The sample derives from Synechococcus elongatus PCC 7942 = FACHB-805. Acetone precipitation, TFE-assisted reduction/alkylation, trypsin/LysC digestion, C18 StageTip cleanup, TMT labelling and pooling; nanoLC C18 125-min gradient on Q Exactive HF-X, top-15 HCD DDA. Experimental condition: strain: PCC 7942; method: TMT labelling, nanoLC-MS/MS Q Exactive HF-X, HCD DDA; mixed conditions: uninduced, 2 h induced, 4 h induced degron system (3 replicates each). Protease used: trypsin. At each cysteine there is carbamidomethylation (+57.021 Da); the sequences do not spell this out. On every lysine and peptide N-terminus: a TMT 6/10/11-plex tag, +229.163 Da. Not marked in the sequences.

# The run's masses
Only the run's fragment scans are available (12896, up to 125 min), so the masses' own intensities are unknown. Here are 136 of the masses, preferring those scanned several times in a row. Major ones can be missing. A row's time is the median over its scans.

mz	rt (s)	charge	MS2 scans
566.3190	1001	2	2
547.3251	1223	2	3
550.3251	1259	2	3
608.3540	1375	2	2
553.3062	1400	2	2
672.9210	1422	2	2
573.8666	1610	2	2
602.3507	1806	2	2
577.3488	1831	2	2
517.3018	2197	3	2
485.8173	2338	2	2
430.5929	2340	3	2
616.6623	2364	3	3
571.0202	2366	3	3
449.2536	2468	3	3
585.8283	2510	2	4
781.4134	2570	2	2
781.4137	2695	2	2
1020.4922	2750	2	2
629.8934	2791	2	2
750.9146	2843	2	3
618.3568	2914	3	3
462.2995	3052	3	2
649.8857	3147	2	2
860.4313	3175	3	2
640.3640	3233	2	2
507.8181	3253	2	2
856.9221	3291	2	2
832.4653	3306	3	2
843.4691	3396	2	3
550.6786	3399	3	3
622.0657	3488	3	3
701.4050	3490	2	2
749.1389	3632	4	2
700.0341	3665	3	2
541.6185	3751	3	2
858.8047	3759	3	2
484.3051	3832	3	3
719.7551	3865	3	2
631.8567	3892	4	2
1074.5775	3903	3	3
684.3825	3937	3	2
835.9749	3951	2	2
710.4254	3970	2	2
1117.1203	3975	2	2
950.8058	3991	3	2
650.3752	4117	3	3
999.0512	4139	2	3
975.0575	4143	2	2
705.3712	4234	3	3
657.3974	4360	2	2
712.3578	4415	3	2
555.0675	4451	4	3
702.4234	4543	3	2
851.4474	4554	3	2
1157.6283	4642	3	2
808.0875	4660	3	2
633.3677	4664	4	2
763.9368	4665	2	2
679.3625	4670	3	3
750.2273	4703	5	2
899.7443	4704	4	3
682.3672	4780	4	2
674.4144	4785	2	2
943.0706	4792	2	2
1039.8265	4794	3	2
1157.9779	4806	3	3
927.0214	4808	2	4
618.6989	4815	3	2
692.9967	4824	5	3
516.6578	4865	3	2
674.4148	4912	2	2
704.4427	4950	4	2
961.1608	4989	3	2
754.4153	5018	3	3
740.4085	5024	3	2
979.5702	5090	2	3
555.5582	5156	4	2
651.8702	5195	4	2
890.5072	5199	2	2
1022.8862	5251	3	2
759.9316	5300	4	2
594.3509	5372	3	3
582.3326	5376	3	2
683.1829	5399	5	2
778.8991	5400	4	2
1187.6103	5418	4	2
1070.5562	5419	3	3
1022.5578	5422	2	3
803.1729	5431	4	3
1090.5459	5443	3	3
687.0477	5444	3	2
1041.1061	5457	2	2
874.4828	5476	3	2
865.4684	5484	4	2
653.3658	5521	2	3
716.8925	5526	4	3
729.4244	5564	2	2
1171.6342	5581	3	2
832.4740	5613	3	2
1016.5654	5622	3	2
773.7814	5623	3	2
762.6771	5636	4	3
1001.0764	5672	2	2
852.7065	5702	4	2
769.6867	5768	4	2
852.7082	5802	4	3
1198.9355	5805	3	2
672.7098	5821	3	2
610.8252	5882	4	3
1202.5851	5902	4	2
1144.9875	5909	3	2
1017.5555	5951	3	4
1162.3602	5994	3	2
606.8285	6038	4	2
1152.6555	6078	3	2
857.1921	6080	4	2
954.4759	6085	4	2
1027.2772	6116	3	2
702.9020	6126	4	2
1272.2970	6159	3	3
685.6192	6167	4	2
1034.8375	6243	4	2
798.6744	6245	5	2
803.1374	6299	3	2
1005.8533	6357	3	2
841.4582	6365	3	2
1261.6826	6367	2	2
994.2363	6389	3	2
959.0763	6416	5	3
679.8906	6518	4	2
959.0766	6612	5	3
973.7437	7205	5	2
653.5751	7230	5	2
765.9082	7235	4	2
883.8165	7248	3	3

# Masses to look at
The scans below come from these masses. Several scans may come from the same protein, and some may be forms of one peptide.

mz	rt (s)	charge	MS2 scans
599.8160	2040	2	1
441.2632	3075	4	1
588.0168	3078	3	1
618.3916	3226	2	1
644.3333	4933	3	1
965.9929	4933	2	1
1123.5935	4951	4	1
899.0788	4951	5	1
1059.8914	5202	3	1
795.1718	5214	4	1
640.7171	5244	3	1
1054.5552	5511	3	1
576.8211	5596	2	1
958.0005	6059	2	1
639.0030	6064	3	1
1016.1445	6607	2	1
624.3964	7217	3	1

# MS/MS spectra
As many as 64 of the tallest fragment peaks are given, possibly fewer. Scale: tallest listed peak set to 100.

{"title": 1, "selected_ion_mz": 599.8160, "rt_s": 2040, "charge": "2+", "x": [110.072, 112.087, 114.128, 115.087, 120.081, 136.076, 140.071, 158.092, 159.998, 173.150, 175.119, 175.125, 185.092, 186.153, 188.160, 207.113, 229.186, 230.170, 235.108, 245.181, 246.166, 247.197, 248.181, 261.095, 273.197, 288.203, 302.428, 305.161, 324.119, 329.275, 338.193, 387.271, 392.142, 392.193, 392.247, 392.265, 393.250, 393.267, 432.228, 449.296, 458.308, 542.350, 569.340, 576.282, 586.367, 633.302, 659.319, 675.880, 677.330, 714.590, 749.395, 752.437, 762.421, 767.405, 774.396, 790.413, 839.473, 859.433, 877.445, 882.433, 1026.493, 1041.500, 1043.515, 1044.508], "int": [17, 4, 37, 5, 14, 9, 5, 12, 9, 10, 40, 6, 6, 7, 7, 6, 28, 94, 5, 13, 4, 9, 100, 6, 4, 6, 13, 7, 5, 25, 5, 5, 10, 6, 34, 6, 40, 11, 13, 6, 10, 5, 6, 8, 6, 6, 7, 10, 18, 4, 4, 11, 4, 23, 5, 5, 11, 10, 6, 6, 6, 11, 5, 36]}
Top hit: SDSGTISFR (prob. 0.99)
Source protein: DUF3386 domain-containing protein (Synpcc7942_2583, Q31K06)
Peaks accounted for:
ion	m/z
Imm-R-NH3	112.087
Imm-F	120.081
y1-NH3+	158.092
y1+	175.119
whole tag	230.170
y2-NH3+	305.161
y3-NH3+	392.193
b2+	432.228
b4+	576.282
b5-H2O+	659.319
b5+	677.330
y7-H2O+	749.395
a6+	762.421
y7+	767.405
b6+	790.413
b7-H2O+	859.433
b7+	877.445
y8+	882.433

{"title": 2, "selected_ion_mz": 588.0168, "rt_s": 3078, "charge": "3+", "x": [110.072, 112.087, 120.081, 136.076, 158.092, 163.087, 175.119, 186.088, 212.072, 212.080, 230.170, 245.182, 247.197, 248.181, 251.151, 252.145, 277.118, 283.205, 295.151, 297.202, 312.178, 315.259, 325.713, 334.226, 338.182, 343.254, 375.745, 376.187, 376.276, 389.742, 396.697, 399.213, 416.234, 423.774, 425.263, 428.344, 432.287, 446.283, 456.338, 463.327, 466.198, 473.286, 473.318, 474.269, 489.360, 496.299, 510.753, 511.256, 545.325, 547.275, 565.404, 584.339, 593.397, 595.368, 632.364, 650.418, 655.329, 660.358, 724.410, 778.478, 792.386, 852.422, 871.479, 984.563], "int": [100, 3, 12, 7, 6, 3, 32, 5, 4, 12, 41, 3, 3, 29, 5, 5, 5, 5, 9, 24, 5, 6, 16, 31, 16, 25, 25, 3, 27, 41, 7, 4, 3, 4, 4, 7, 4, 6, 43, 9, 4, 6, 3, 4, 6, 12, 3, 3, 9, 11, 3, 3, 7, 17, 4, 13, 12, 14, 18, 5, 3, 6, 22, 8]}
Top hit: LIHGQLFEVAIHR (prob. 0.99)
Source protein: DUF3386 domain-containing protein (Synpcc7942_2583, Q31K06)
Peaks accounted for:
ion	m/z
Imm-H	110.072
Imm-R-NH3	112.087
Imm-F	120.081
y1-NH3+	158.092
y1+	175.119
int(GQ)	186.088
whole tag	230.170
int(IH)	251.151
int(FE)	277.118
y2-NH3+	295.151
b3++	297.202
y2+	312.178
a1+	315.259
b4++	325.713
b1+	343.254
int(FEV)	376.187
b5++	389.742
y3+	425.263
a2+	428.344
b6++	446.283
b2+	456.338
y4+	496.299
a3+	565.404
b8++	584.339
b3+	593.397
y5+	595.368
b4+	650.418
y6+	724.410
b5+	778.478
y7+	871.479
y8+	984.563

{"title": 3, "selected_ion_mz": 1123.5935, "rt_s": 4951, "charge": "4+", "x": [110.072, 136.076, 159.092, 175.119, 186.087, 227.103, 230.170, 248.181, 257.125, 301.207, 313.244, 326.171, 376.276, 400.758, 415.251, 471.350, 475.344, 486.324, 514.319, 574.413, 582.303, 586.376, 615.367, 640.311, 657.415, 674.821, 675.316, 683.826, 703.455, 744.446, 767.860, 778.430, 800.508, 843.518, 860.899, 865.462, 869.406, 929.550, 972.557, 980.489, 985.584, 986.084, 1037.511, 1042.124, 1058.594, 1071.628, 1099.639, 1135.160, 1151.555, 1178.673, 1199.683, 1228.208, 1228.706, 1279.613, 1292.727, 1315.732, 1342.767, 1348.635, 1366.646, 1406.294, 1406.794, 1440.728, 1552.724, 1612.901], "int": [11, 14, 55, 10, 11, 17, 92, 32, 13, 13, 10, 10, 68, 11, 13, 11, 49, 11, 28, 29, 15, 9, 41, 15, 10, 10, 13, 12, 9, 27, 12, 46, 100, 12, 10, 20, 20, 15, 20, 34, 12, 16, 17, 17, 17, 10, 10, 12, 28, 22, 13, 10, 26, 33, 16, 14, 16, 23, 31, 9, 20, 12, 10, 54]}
Top hit: ANVTYSDGNQSWQGAVEVSADLKPSISGIEEPEVVK (prob. 0.99)
Source protein: DUF3386 domain-containing protein (Synpcc7942_2583, Q31K06)
Peaks accounted for:
ion	m/z
Imm-Y	136.076
Imm-W	159.092
int(QG)	186.087
int(EP)	227.103
whole tag	230.170
int(QGA)	257.125
b1+	301.207
int(PEV)	326.171
y1+	376.276
y5++	400.758
b2+	415.251
int(LK)	471.350
y2+	475.344
a3+	486.324
b3+	514.319
y3+	574.413
int(DLK)	586.376
b4+	615.367
int(ADLK)	657.415
y4+	703.455
b5+	778.430
y5+	800.508
b6+	865.462
y6+	929.550
b7+	980.489
y14++	985.584
y14++ M+1	986.084
b8+	1037.511
y15++	1042.124
y7+	1058.594
y16++	1099.639
y17++	1135.160
b9+	1151.555
y18++	1178.673
y19++	1228.208
y9+	1228.706
b10+	1279.613
y20++	1292.727
y10+	1315.732
b11-H2O+	1348.635
b11+	1366.646
y23++	1406.294
y23++ M+1	1406.794
b12+	1552.724
y13+	1612.901

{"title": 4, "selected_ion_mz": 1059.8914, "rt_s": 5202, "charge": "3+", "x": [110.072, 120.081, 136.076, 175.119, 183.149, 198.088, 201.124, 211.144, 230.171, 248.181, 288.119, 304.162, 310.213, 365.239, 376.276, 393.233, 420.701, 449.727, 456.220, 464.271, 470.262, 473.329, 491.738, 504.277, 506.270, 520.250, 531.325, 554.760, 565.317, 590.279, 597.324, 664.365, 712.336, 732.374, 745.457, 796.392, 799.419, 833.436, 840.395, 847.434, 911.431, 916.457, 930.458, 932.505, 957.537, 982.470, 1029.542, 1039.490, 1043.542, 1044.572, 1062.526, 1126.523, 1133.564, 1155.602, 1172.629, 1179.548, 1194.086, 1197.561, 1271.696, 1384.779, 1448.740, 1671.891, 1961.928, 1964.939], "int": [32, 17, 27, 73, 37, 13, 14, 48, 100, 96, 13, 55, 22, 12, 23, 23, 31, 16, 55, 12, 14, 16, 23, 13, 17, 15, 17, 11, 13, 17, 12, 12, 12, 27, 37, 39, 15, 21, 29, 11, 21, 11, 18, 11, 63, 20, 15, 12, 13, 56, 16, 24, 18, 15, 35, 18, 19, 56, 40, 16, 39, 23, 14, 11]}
Top hit: MM(+15.99)GFQAAGSAPLVTGEIVQSPDTIATAIR (prob. 0.65); or M(+15.99)MGFQAAGSAPLVTGEIVQSPDTIATAIR (prob. 0.35)
These differ only in where the modification sits.
Source protein: Threonine synthase (Synpcc7942_2612, Q31JX7)
Peaks accounted for (top candidate):
ion	m/z
Imm-F	120.081
y1+	175.119
whole tag	230.171
int(TGE)	288.119
int(PLV)	310.213
int(EIVQ)	470.262
y5+	531.325
int(PLVTGE)	597.324
b4+	712.336
y7+	745.457
b5+	840.395
b6-CH4SO+	847.434
b6+	911.431
y9+	957.537
b7+	982.470
b8+	1039.490
y10+	1044.572
b9-CH4SO+	1062.526
b9+	1126.523
b10-CH4SO+	1133.564
y11-NH3+	1155.602
y11+	1172.629
b10-H2O+	1179.548
b10+	1197.561
y12+	1271.696
y13+	1384.779
y16+	1671.891

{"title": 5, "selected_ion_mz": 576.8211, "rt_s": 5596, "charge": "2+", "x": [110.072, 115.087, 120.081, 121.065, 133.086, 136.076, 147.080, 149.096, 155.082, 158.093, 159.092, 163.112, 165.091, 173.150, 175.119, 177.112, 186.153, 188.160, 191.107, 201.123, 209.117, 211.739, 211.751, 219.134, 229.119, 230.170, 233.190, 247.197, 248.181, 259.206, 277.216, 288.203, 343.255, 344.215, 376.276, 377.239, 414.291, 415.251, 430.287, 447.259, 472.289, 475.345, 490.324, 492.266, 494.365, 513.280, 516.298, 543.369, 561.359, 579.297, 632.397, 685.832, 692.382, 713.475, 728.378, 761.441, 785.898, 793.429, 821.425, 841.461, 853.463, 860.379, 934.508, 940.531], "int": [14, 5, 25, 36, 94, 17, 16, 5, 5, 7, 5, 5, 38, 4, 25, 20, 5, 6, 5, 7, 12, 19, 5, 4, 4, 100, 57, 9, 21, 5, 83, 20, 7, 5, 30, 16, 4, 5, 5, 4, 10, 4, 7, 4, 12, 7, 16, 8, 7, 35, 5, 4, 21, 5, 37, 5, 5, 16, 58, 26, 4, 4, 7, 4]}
Top hit: FSDLELLS (prob. 0.98)
Source protein: DUF3386 domain-containing protein (Synpcc7942_2583, Q31K06)
Peaks accounted for:
ion	m/z
Imm-F	120.081
y2-H2O+	201.123
y2+	219.134
whole tag	230.170
b1+	377.239
b3+	579.297
b4+	692.382
a5+	793.429
b5+	821.425
b6+	934.508

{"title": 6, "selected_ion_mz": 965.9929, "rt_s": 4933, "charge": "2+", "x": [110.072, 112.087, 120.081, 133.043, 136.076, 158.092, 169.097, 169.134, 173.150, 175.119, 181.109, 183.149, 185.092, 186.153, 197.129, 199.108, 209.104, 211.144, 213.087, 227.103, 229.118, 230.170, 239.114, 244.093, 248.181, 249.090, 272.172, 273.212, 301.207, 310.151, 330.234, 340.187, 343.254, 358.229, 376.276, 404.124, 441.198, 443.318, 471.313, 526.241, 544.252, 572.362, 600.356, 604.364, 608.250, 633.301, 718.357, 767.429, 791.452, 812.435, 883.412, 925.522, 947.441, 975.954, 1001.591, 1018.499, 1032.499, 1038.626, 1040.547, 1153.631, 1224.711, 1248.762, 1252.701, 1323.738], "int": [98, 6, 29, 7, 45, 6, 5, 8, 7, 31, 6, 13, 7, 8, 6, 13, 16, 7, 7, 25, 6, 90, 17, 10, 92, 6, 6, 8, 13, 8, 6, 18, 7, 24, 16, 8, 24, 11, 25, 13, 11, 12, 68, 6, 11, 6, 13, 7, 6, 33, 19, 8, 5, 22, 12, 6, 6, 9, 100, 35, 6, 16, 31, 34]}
Top hit: AGIEPDLDIVAHTM(+15.99)GF (prob. 0.99)
Source protein: Threonine synthase (Synpcc7942_2612, Q31JX7)
Peaks accounted for:
ion	m/z
Imm-H	110.072
Imm-F	120.081
int(AH-CO)	181.109
int(PD-CO)	185.092
int(EP-CO)	199.108
int(AH)	209.104
int(PD)	213.087
int(EP)	227.103
int(DL)	229.118
whole tag	230.170
int(HT)	239.114
int(TM(+15.99))	249.090
a1+	273.212
b1+	301.207
int(AHT)	310.151
a2+	330.234
int(IEP)	340.187
b2+	358.229
int(PDLD)	441.198
a3+	443.318
b3+	471.313
y5-CH4SO+	544.252
a4+	572.362
b4+	600.356
y5+	608.250
b6+	812.435
b7+	925.522
b8+	1040.547
b9+	1153.631
a10+	1224.711
b10+	1252.701
b11+	1323.738

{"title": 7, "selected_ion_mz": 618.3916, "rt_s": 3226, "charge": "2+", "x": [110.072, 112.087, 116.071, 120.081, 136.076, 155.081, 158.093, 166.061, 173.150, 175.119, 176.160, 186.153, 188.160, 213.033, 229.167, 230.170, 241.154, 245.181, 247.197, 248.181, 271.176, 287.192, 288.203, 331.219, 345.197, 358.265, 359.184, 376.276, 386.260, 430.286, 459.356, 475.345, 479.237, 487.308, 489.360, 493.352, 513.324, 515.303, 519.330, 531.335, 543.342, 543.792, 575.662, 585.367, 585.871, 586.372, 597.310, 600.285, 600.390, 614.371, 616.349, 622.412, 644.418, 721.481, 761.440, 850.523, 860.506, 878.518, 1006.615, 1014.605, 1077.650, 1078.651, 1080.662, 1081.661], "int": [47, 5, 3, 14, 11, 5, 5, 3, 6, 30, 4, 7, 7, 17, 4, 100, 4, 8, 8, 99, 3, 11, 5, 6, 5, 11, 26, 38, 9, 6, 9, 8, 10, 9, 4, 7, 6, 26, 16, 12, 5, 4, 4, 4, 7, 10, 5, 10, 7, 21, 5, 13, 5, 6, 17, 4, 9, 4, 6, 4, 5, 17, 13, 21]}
Top hit: GVEVFVK (prob. 0.99)
Source protein: Threonine synthase (Synpcc7942_2612, Q31JX7)
Peaks accounted for:
ion	m/z
Imm-F	120.081
whole tag	230.170
b1+	287.192
a2+	358.265
y1+	376.276
b2+	386.260
y2+	475.345
a3+	487.308
b3+	515.303
a4+	586.372
b4+	614.371
y3+	622.412
y4+	721.481
b5+	761.440
y5+	850.523
b6+	860.506

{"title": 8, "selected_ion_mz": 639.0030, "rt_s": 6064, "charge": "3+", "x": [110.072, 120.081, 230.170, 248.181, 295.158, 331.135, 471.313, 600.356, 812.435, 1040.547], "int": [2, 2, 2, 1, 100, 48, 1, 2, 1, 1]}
Against scan 6, this peptide measures about 15.98 Da lighter. The peaks in common include that scan's b3+, b4+, b6+ and b8+.
Top hit: AGIEPDLDIVAHTMGF (prob. 0.90)
Source protein: Threonine synthase (Synpcc7942_2612, Q31JX7)
Peaks accounted for:
ion	m/z
Imm-H	110.072
Imm-F	120.081
whole tag	230.170
b3+	471.313
b4+	600.356
b6+	812.435
b8+	1040.547

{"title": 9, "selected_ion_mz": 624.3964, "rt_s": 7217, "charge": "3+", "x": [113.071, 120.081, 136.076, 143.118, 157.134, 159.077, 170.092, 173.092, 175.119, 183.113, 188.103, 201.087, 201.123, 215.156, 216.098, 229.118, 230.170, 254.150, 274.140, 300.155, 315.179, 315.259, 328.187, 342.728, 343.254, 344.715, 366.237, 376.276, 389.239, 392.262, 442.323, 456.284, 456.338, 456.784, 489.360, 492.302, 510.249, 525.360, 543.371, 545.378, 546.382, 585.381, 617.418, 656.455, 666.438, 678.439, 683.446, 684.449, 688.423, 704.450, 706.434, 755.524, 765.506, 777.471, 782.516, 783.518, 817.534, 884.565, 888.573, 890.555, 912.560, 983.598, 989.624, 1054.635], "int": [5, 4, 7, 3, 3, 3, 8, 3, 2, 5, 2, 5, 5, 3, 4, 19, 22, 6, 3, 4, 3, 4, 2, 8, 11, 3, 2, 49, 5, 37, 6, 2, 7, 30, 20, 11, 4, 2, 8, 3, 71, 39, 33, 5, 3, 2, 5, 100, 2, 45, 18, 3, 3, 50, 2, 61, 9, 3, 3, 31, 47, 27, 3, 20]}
Top hit: LLEVVEAALSAGLK (prob. 0.99)
Source protein: Thiamine-phosphate synthase (thiE, Q31PD2)
Peaks accounted for:
ion	m/z
int(SA)	159.077
int(EA-CO)	173.092
int(LS-H2O)	183.113
int(EA)	201.087
int(LS)	201.123
int(SAG)	216.098
int(EV)	229.118
whole tag	230.170
int(VEA)	300.155
a1+	315.259
int(EVV)	328.187
b1+	343.254
y1+	376.276
b2+	456.338
y2+	489.360
y3+	546.382
b3+	585.381
y4+	617.418
a4+	656.455
b4-H2O+	666.438
b4+	684.449
y5+	704.450
a5+	755.524
b5-H2O+	765.506
b5+	783.518
y6+	817.534
a6+	884.565
y7+	888.573
b6+	912.560
b7+	983.598
b8+	1054.635

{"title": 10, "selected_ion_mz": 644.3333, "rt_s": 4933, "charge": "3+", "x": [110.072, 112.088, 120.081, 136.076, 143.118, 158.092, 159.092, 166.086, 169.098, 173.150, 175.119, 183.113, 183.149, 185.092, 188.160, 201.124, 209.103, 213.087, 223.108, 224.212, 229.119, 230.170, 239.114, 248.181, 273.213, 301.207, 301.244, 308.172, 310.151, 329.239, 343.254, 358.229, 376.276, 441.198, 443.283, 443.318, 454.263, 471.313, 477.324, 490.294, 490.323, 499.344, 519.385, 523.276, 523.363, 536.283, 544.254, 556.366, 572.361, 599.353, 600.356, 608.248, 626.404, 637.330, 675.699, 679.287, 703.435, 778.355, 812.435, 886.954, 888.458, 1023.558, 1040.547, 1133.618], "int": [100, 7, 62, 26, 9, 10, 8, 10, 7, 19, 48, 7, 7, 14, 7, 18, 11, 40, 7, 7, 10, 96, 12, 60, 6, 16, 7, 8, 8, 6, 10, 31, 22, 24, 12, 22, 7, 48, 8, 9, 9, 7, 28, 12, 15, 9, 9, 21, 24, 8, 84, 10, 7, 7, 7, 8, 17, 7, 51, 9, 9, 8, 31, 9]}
Same neutral mass as scan 6, at another charge and at about the same time. The peaks in common include that scan's b1+, b2+, b3+, b4+, b6+, b8+ and y5+.
Top hit: AGIEPDLDIVAHTM(+15.99)GF (prob. 0.99)
Source protein: Threonine synthase (Synpcc7942_2612, Q31JX7)
Peaks accounted for:
ion	m/z
Imm-H	110.072
Imm-F	120.081
y1+	166.086
y2+	223.108
whole tag	230.170
a1+	273.213
b1+	301.207
int(VAH)	308.172
int(AHT)	310.151
b2+	358.229
int(PDLD)	441.198
a3+	443.318
b3+	471.313
y5-CH4SO+	544.254
a4+	572.361
b4+	600.356
y5+	608.248
y6+	679.287
y7+	778.355
b6+	812.435
b8+	1040.547

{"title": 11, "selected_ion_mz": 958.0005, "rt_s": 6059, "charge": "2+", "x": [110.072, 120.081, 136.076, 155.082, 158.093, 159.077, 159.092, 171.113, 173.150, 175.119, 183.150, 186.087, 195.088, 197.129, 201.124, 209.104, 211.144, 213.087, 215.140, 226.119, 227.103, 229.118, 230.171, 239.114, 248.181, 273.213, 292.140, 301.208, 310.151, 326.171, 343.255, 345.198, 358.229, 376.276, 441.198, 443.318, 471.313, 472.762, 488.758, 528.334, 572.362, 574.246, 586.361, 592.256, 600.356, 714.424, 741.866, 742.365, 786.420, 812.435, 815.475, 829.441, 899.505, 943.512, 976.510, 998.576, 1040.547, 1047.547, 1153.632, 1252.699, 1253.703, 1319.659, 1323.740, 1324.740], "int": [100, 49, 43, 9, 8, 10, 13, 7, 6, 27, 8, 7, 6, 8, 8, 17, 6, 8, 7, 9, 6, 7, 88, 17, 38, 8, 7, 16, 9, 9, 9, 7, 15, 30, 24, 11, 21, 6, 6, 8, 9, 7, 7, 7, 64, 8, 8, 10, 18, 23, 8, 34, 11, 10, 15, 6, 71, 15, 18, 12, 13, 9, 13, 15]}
The same neutral mass as scan 8, at another charge and at about the same time. The peaks in common include scan 8's b3+, b4+, b6+ and b8+.
Top hit: AGIEPDLDIVAHTMGF (prob. 0.99)
Source protein: Threonine synthase (Synpcc7942_2612, Q31JX7)
Peaks accounted for:
ion	m/z
Imm-H	110.072
Imm-F	120.081
whole tag	230.171
a1+	273.213
int(AHT-H2O)	292.140
b1+	301.208
int(AHT)	310.151
int(PDL)	326.171
b2+	358.229
int(PDLD)	441.198
a3+	443.318
b3+	471.313
a4+	572.362
y5-H2O+	574.246
y5+	592.256
b4+	600.356
b6+	812.435
b8+	1040.547
b9+	1153.632
b10+	1252.699
b10+ M+1	1253.703
b11+	1323.740
b11+ M+1	1324.740

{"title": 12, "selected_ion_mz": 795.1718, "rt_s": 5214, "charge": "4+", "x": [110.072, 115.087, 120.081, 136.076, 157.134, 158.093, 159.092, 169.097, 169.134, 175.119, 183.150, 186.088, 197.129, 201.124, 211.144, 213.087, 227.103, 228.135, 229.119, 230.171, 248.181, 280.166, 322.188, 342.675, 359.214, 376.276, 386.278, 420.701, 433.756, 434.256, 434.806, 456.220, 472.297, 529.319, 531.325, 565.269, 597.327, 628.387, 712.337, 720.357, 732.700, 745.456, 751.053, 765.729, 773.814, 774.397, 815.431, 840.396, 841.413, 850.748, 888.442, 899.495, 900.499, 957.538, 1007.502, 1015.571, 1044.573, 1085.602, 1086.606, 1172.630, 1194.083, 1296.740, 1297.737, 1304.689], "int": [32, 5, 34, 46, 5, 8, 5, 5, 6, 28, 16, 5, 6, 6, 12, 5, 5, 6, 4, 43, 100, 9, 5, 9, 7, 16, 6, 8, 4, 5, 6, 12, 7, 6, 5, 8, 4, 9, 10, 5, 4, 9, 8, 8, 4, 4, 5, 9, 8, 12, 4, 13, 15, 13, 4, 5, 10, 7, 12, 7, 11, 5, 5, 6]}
Top hit: M(+15.99)MGFQAAGSAPLVTGEIVQSPDTIATAIR (prob. 0.65); or MM(+15.99)GFQAAGSAPLVTGEIVQSPDTIATAIR (prob. 0.20)
These differ only in where the modification sits.
Source protein: Threonine synthase (Synpcc7942_2612, Q31JX7)
Peaks accounted for (top candidate):
ion	m/z
Imm-F	120.081
y1-NH3+	158.093
y1+	175.119
whole tag	230.171
y5+	531.325
b3+	565.269
b4+	712.337
y7+	745.456
b5+	840.396
y9+	957.538
y10+	1044.573
y11+	1172.630

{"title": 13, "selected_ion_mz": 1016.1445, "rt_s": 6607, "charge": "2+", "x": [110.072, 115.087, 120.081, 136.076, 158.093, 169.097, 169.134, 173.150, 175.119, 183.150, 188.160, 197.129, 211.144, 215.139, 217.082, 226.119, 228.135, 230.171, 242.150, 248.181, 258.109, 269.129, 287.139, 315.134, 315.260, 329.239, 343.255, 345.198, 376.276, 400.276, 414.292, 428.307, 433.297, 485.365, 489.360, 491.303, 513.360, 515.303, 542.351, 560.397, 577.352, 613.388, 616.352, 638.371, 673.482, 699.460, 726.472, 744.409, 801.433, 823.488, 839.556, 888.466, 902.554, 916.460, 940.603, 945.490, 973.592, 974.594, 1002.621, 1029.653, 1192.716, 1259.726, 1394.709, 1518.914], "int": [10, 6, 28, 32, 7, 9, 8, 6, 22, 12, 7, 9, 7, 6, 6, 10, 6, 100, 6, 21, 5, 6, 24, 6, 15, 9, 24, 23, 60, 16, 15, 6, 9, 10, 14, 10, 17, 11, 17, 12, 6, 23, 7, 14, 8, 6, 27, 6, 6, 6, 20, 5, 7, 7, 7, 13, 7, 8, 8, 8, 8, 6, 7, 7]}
Top hit: LAQALLYGAEVLAIK (prob. 0.90)
Source protein: Threonine synthase (Synpcc7942_2612, Q31JX7)
Peaks accounted for:
ion	m/z
Imm-Y	136.076
whole tag	230.171
int(GAE)	258.109
a1+	315.260
b1+	343.255
y1+	376.276
b2+	414.292
y2+	489.360
b3+	542.351
y3+	560.397
b4+	613.388
y4+	673.482
b5+	726.472
b6+	839.556
b7+	1002.621
y8+	1029.653
y9+	1192.716
b10+	1259.726

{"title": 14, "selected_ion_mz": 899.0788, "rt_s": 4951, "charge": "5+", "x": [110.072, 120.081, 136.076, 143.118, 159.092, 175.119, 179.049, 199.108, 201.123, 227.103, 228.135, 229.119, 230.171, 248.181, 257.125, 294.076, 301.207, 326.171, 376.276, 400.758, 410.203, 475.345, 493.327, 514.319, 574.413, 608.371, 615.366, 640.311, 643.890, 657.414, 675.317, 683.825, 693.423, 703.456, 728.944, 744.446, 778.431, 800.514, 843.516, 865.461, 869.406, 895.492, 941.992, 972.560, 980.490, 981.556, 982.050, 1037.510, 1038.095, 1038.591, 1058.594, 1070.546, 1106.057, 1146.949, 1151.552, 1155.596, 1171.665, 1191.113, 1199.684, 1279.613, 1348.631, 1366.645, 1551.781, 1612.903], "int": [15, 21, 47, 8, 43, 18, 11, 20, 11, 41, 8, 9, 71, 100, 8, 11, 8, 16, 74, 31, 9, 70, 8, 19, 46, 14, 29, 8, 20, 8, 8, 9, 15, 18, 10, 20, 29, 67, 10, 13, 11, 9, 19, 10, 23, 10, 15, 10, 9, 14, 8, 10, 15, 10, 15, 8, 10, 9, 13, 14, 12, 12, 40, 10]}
The same neutral mass as scan 3, at another charge and at about the same time. Shared peaks include scan 3's y1+, y2+, y3+, y4+, y5+, y5++, y7+ and y13+.
Top hit: ANVTYSDGNQSWQGAVEVSADLKPSISGIEEPEVVK (prob. 0.99)
Source protein: DUF3386 domain-containing protein (Synpcc7942_2583, Q31K06)
Peaks accounted for:
ion	m/z
Imm-Y	136.076
Imm-W	159.092
int(EP-CO)	199.108
int(VT)	201.123
int(EP)	227.103
int(GAV)	228.135
int(VE)	229.119
whole tag	230.171
int(QGA)	257.125
b1+	301.207
int(PEV)	326.171
y1+	376.276
y5++	400.758
y2+	475.345
b3+	514.319
y3+	574.413
b4+	615.366
int(ADLK)	657.414
y4+	703.456
b5+	778.431
y5+	800.514
b6+	865.461
b7+	980.490
b8+	1037.510
y7+	1058.594
b9+	1151.552
b10+	1279.613
b11-H2O+	1348.631
b11+	1366.645
y13+	1612.903

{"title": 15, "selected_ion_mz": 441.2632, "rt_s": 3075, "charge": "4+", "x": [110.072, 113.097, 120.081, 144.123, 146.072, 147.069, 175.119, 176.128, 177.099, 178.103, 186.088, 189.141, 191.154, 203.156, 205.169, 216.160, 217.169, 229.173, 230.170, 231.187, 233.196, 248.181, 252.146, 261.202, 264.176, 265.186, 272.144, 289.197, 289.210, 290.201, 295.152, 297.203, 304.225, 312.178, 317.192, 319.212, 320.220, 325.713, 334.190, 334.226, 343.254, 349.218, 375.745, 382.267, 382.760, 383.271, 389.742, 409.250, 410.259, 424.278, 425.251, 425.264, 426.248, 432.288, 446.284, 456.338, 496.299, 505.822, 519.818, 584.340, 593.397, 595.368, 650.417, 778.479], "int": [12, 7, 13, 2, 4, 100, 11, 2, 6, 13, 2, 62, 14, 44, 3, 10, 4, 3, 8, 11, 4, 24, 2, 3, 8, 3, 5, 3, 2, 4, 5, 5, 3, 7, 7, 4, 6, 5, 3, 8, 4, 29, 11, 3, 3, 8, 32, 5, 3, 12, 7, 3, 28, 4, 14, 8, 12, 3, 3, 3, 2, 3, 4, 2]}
The same neutral mass as scan 2, in a different charge state and at about the same time. Recurring here: that scan's b5++, b6++, b8++, y1+, y2+, y3+, y4+ and y5+.
Top hit: LIHGQLFEVAIHR (prob. 0.99)
Source protein: DUF3386 domain-containing protein (Synpcc7942_2583, Q31K06)
Peaks accounted for:
ion	m/z
Imm-H	110.072
Imm-F	120.081
y1+	175.119
whole tag	230.170
y2-NH3+	295.152
b3++	297.203
y2+	312.178
b4++	325.713
b1+	343.254
b5++	389.742
y3+	425.264
b6++	446.284
b2+	456.338
y4+	496.299
b7++	519.818
b8++	584.340
b3+	593.397
y5+	595.368
b4+	650.417
b5+	778.479

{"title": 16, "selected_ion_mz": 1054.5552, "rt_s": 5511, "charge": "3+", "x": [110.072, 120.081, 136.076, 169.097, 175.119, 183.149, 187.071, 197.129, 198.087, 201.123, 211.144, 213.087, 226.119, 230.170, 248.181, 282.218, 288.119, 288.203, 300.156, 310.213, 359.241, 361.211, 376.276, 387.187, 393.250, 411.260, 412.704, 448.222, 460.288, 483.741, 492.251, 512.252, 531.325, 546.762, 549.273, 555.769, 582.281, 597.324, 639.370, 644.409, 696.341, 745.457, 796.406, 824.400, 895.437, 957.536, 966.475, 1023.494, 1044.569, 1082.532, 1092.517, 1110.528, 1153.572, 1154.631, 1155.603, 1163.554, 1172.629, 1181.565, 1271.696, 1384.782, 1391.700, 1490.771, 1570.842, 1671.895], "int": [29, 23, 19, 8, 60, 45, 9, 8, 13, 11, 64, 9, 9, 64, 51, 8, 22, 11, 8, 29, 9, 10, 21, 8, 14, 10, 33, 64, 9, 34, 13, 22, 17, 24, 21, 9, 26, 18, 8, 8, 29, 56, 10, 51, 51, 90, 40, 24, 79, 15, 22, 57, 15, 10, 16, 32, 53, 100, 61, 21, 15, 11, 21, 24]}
Top hit: MMGFQAAGSAPLVTGEIVQSPDTIATAIR (prob. 0.99)
Source protein: Threonine synthase (Synpcc7942_2612, Q31JX7)
Peaks accounted for:
ion	m/z
Imm-F	120.081
int(AP)	169.097
y1+	175.119
int(PL-CO)	183.149
int(GE)	187.071
int(VT)	201.123
int(PL)	211.144
int(PD)	213.087
whole tag	230.170
int(TGE)	288.119
y2+	288.203
int(GEI)	300.156
int(PLV)	310.213
y3+	359.241
b1+	361.211
int(VTGE)	387.187
int(PLVT)	411.260
y4+	460.288
b2+	492.251
y5+	531.325
b3+	549.273
int(PLVTGE)	597.324
y6+	644.409
b4+	696.341
y7+	745.457
a5+	796.406
b5+	824.400
b6+	895.437
y9+	957.536
b7+	966.475
b8+	1023.494
y10+	1044.569
a9+	1082.532
b9-H2O+	1092.517
b9+	1110.528
a10+	1153.572
y11-NH3+	1155.603
b10-H2O+	1163.554
y11+	1172.629
b10+	1181.565
y12+	1271.696
y13+	1384.782
b12+	1391.700
b13+	1490.771
y15+	1570.842
y16+	1671.895

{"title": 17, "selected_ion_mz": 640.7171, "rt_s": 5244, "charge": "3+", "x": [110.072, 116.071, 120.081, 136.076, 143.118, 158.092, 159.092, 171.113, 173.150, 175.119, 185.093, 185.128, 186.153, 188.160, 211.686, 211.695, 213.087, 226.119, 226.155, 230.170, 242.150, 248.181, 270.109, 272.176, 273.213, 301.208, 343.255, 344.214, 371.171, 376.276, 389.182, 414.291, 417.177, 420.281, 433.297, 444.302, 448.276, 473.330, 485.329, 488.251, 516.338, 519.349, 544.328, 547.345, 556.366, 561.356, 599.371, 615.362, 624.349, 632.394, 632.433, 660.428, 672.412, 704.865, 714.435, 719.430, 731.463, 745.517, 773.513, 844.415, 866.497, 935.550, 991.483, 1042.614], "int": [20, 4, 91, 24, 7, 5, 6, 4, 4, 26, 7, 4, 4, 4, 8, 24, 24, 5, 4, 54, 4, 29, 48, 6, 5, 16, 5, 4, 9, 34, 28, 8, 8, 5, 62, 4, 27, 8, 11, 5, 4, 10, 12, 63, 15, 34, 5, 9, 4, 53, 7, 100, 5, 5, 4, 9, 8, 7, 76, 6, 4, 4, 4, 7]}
Top hit: AFVLIPDGFVAQGK (prob. 0.99)
Source protein: Threonine synthase (Synpcc7942_2612, Q31JX7)
Peaks accounted for:
ion	m/z
Imm-F	120.081
int(VA-CO)	143.118
int(VA)	171.113
int(PD-CO)	185.093
int(PD)	213.087
whole tag	230.170
int(PDG)	270.109
a1+	273.213
b1+	301.208
y1+	376.276
int(PDGF)	417.177
a2+	420.281
y2+	433.297
b2+	448.276
a3+	519.349
y3-NH3+	544.328
b3+	547.345
y3+	561.356
y4-NH3+	615.362
y4+	632.394
a4+	632.433
b4+	660.428
y5-NH3+	714.435
y5+	731.463
a5+	745.517
b5+	773.513
y7+	935.550
b8+	1042.614

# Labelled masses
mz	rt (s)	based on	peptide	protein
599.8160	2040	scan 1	SDSGTISFR	DUF3386 domain-containing protein (Q31K06)
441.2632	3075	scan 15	LIHGQLFEVAIHR	DUF3386 domain-containing protein (Q31K06)
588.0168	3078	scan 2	LIHGQLFEVAIHR	DUF3386 domain-containing protein (Q31K06)
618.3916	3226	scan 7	GVEVFVK	Threonine synthase (Q31JX7)
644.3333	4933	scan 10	AGIEPDLDIVAHTM(+15.99)GF	Threonine synthase (Q31JX7)
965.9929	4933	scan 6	AGIEPDLDIVAHTM(+15.99)GF	Threonine synthase (Q31JX7)
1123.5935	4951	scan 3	ANVTYSDGNQSWQGAVEVSADLKPSISGIEEPEVVK	DUF3386 domain-containing protein (Q31K06)
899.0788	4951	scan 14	ANVTYSDGNQSWQGAVEVSADLKPSISGIEEPEVVK	DUF3386 domain-containing protein (Q31K06)
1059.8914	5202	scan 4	MM(+15.99)GFQAAGSAPLVTGEIVQSPDTIATAIR (site uncertain)	Threonine synthase (Q31JX7)
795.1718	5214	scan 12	M(+15.99)MGFQAAGSAPLVTGEIVQSPDTIATAIR (site uncertain)	Threonine synthase (Q31JX7)
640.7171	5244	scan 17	AFVLIPDGFVAQGK	Threonine synthase (Q31JX7)
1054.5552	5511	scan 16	MMGFQAAGSAPLVTGEIVQSPDTIATAIR	Threonine synthase (Q31JX7)
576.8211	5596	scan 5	FSDLELLS	DUF3386 domain-containing protein (Q31K06)
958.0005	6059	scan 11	AGIEPDLDIVAHTMGF	Threonine synthase (Q31JX7)
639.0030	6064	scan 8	AGIEPDLDIVAHTMGF	Threonine synthase (Q31JX7)
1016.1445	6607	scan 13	LAQALLYGAEVLAIK	Threonine synthase (Q31JX7)
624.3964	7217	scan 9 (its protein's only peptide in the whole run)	LLEVVEAALSAGLK	thiE (rests on one peptide)

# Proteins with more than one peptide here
- Scans 1, 2, 3, 5, 14 and 15: 4 peptides of DUF3386 domain-containing protein (Synpcc7942_2583, Q31K06). These scans cover residues 31-79 and 194-210 of its 210 residues.
- Scans 4, 6, 7, 8, 10, 11, 12, 13, 16 and 17: 5 peptides of Threonine synthase (Synpcc7942_2612, Q31JX7). These scans cover residues 60-66, 119-147, 230-258 and 351-366 of its 366 residues.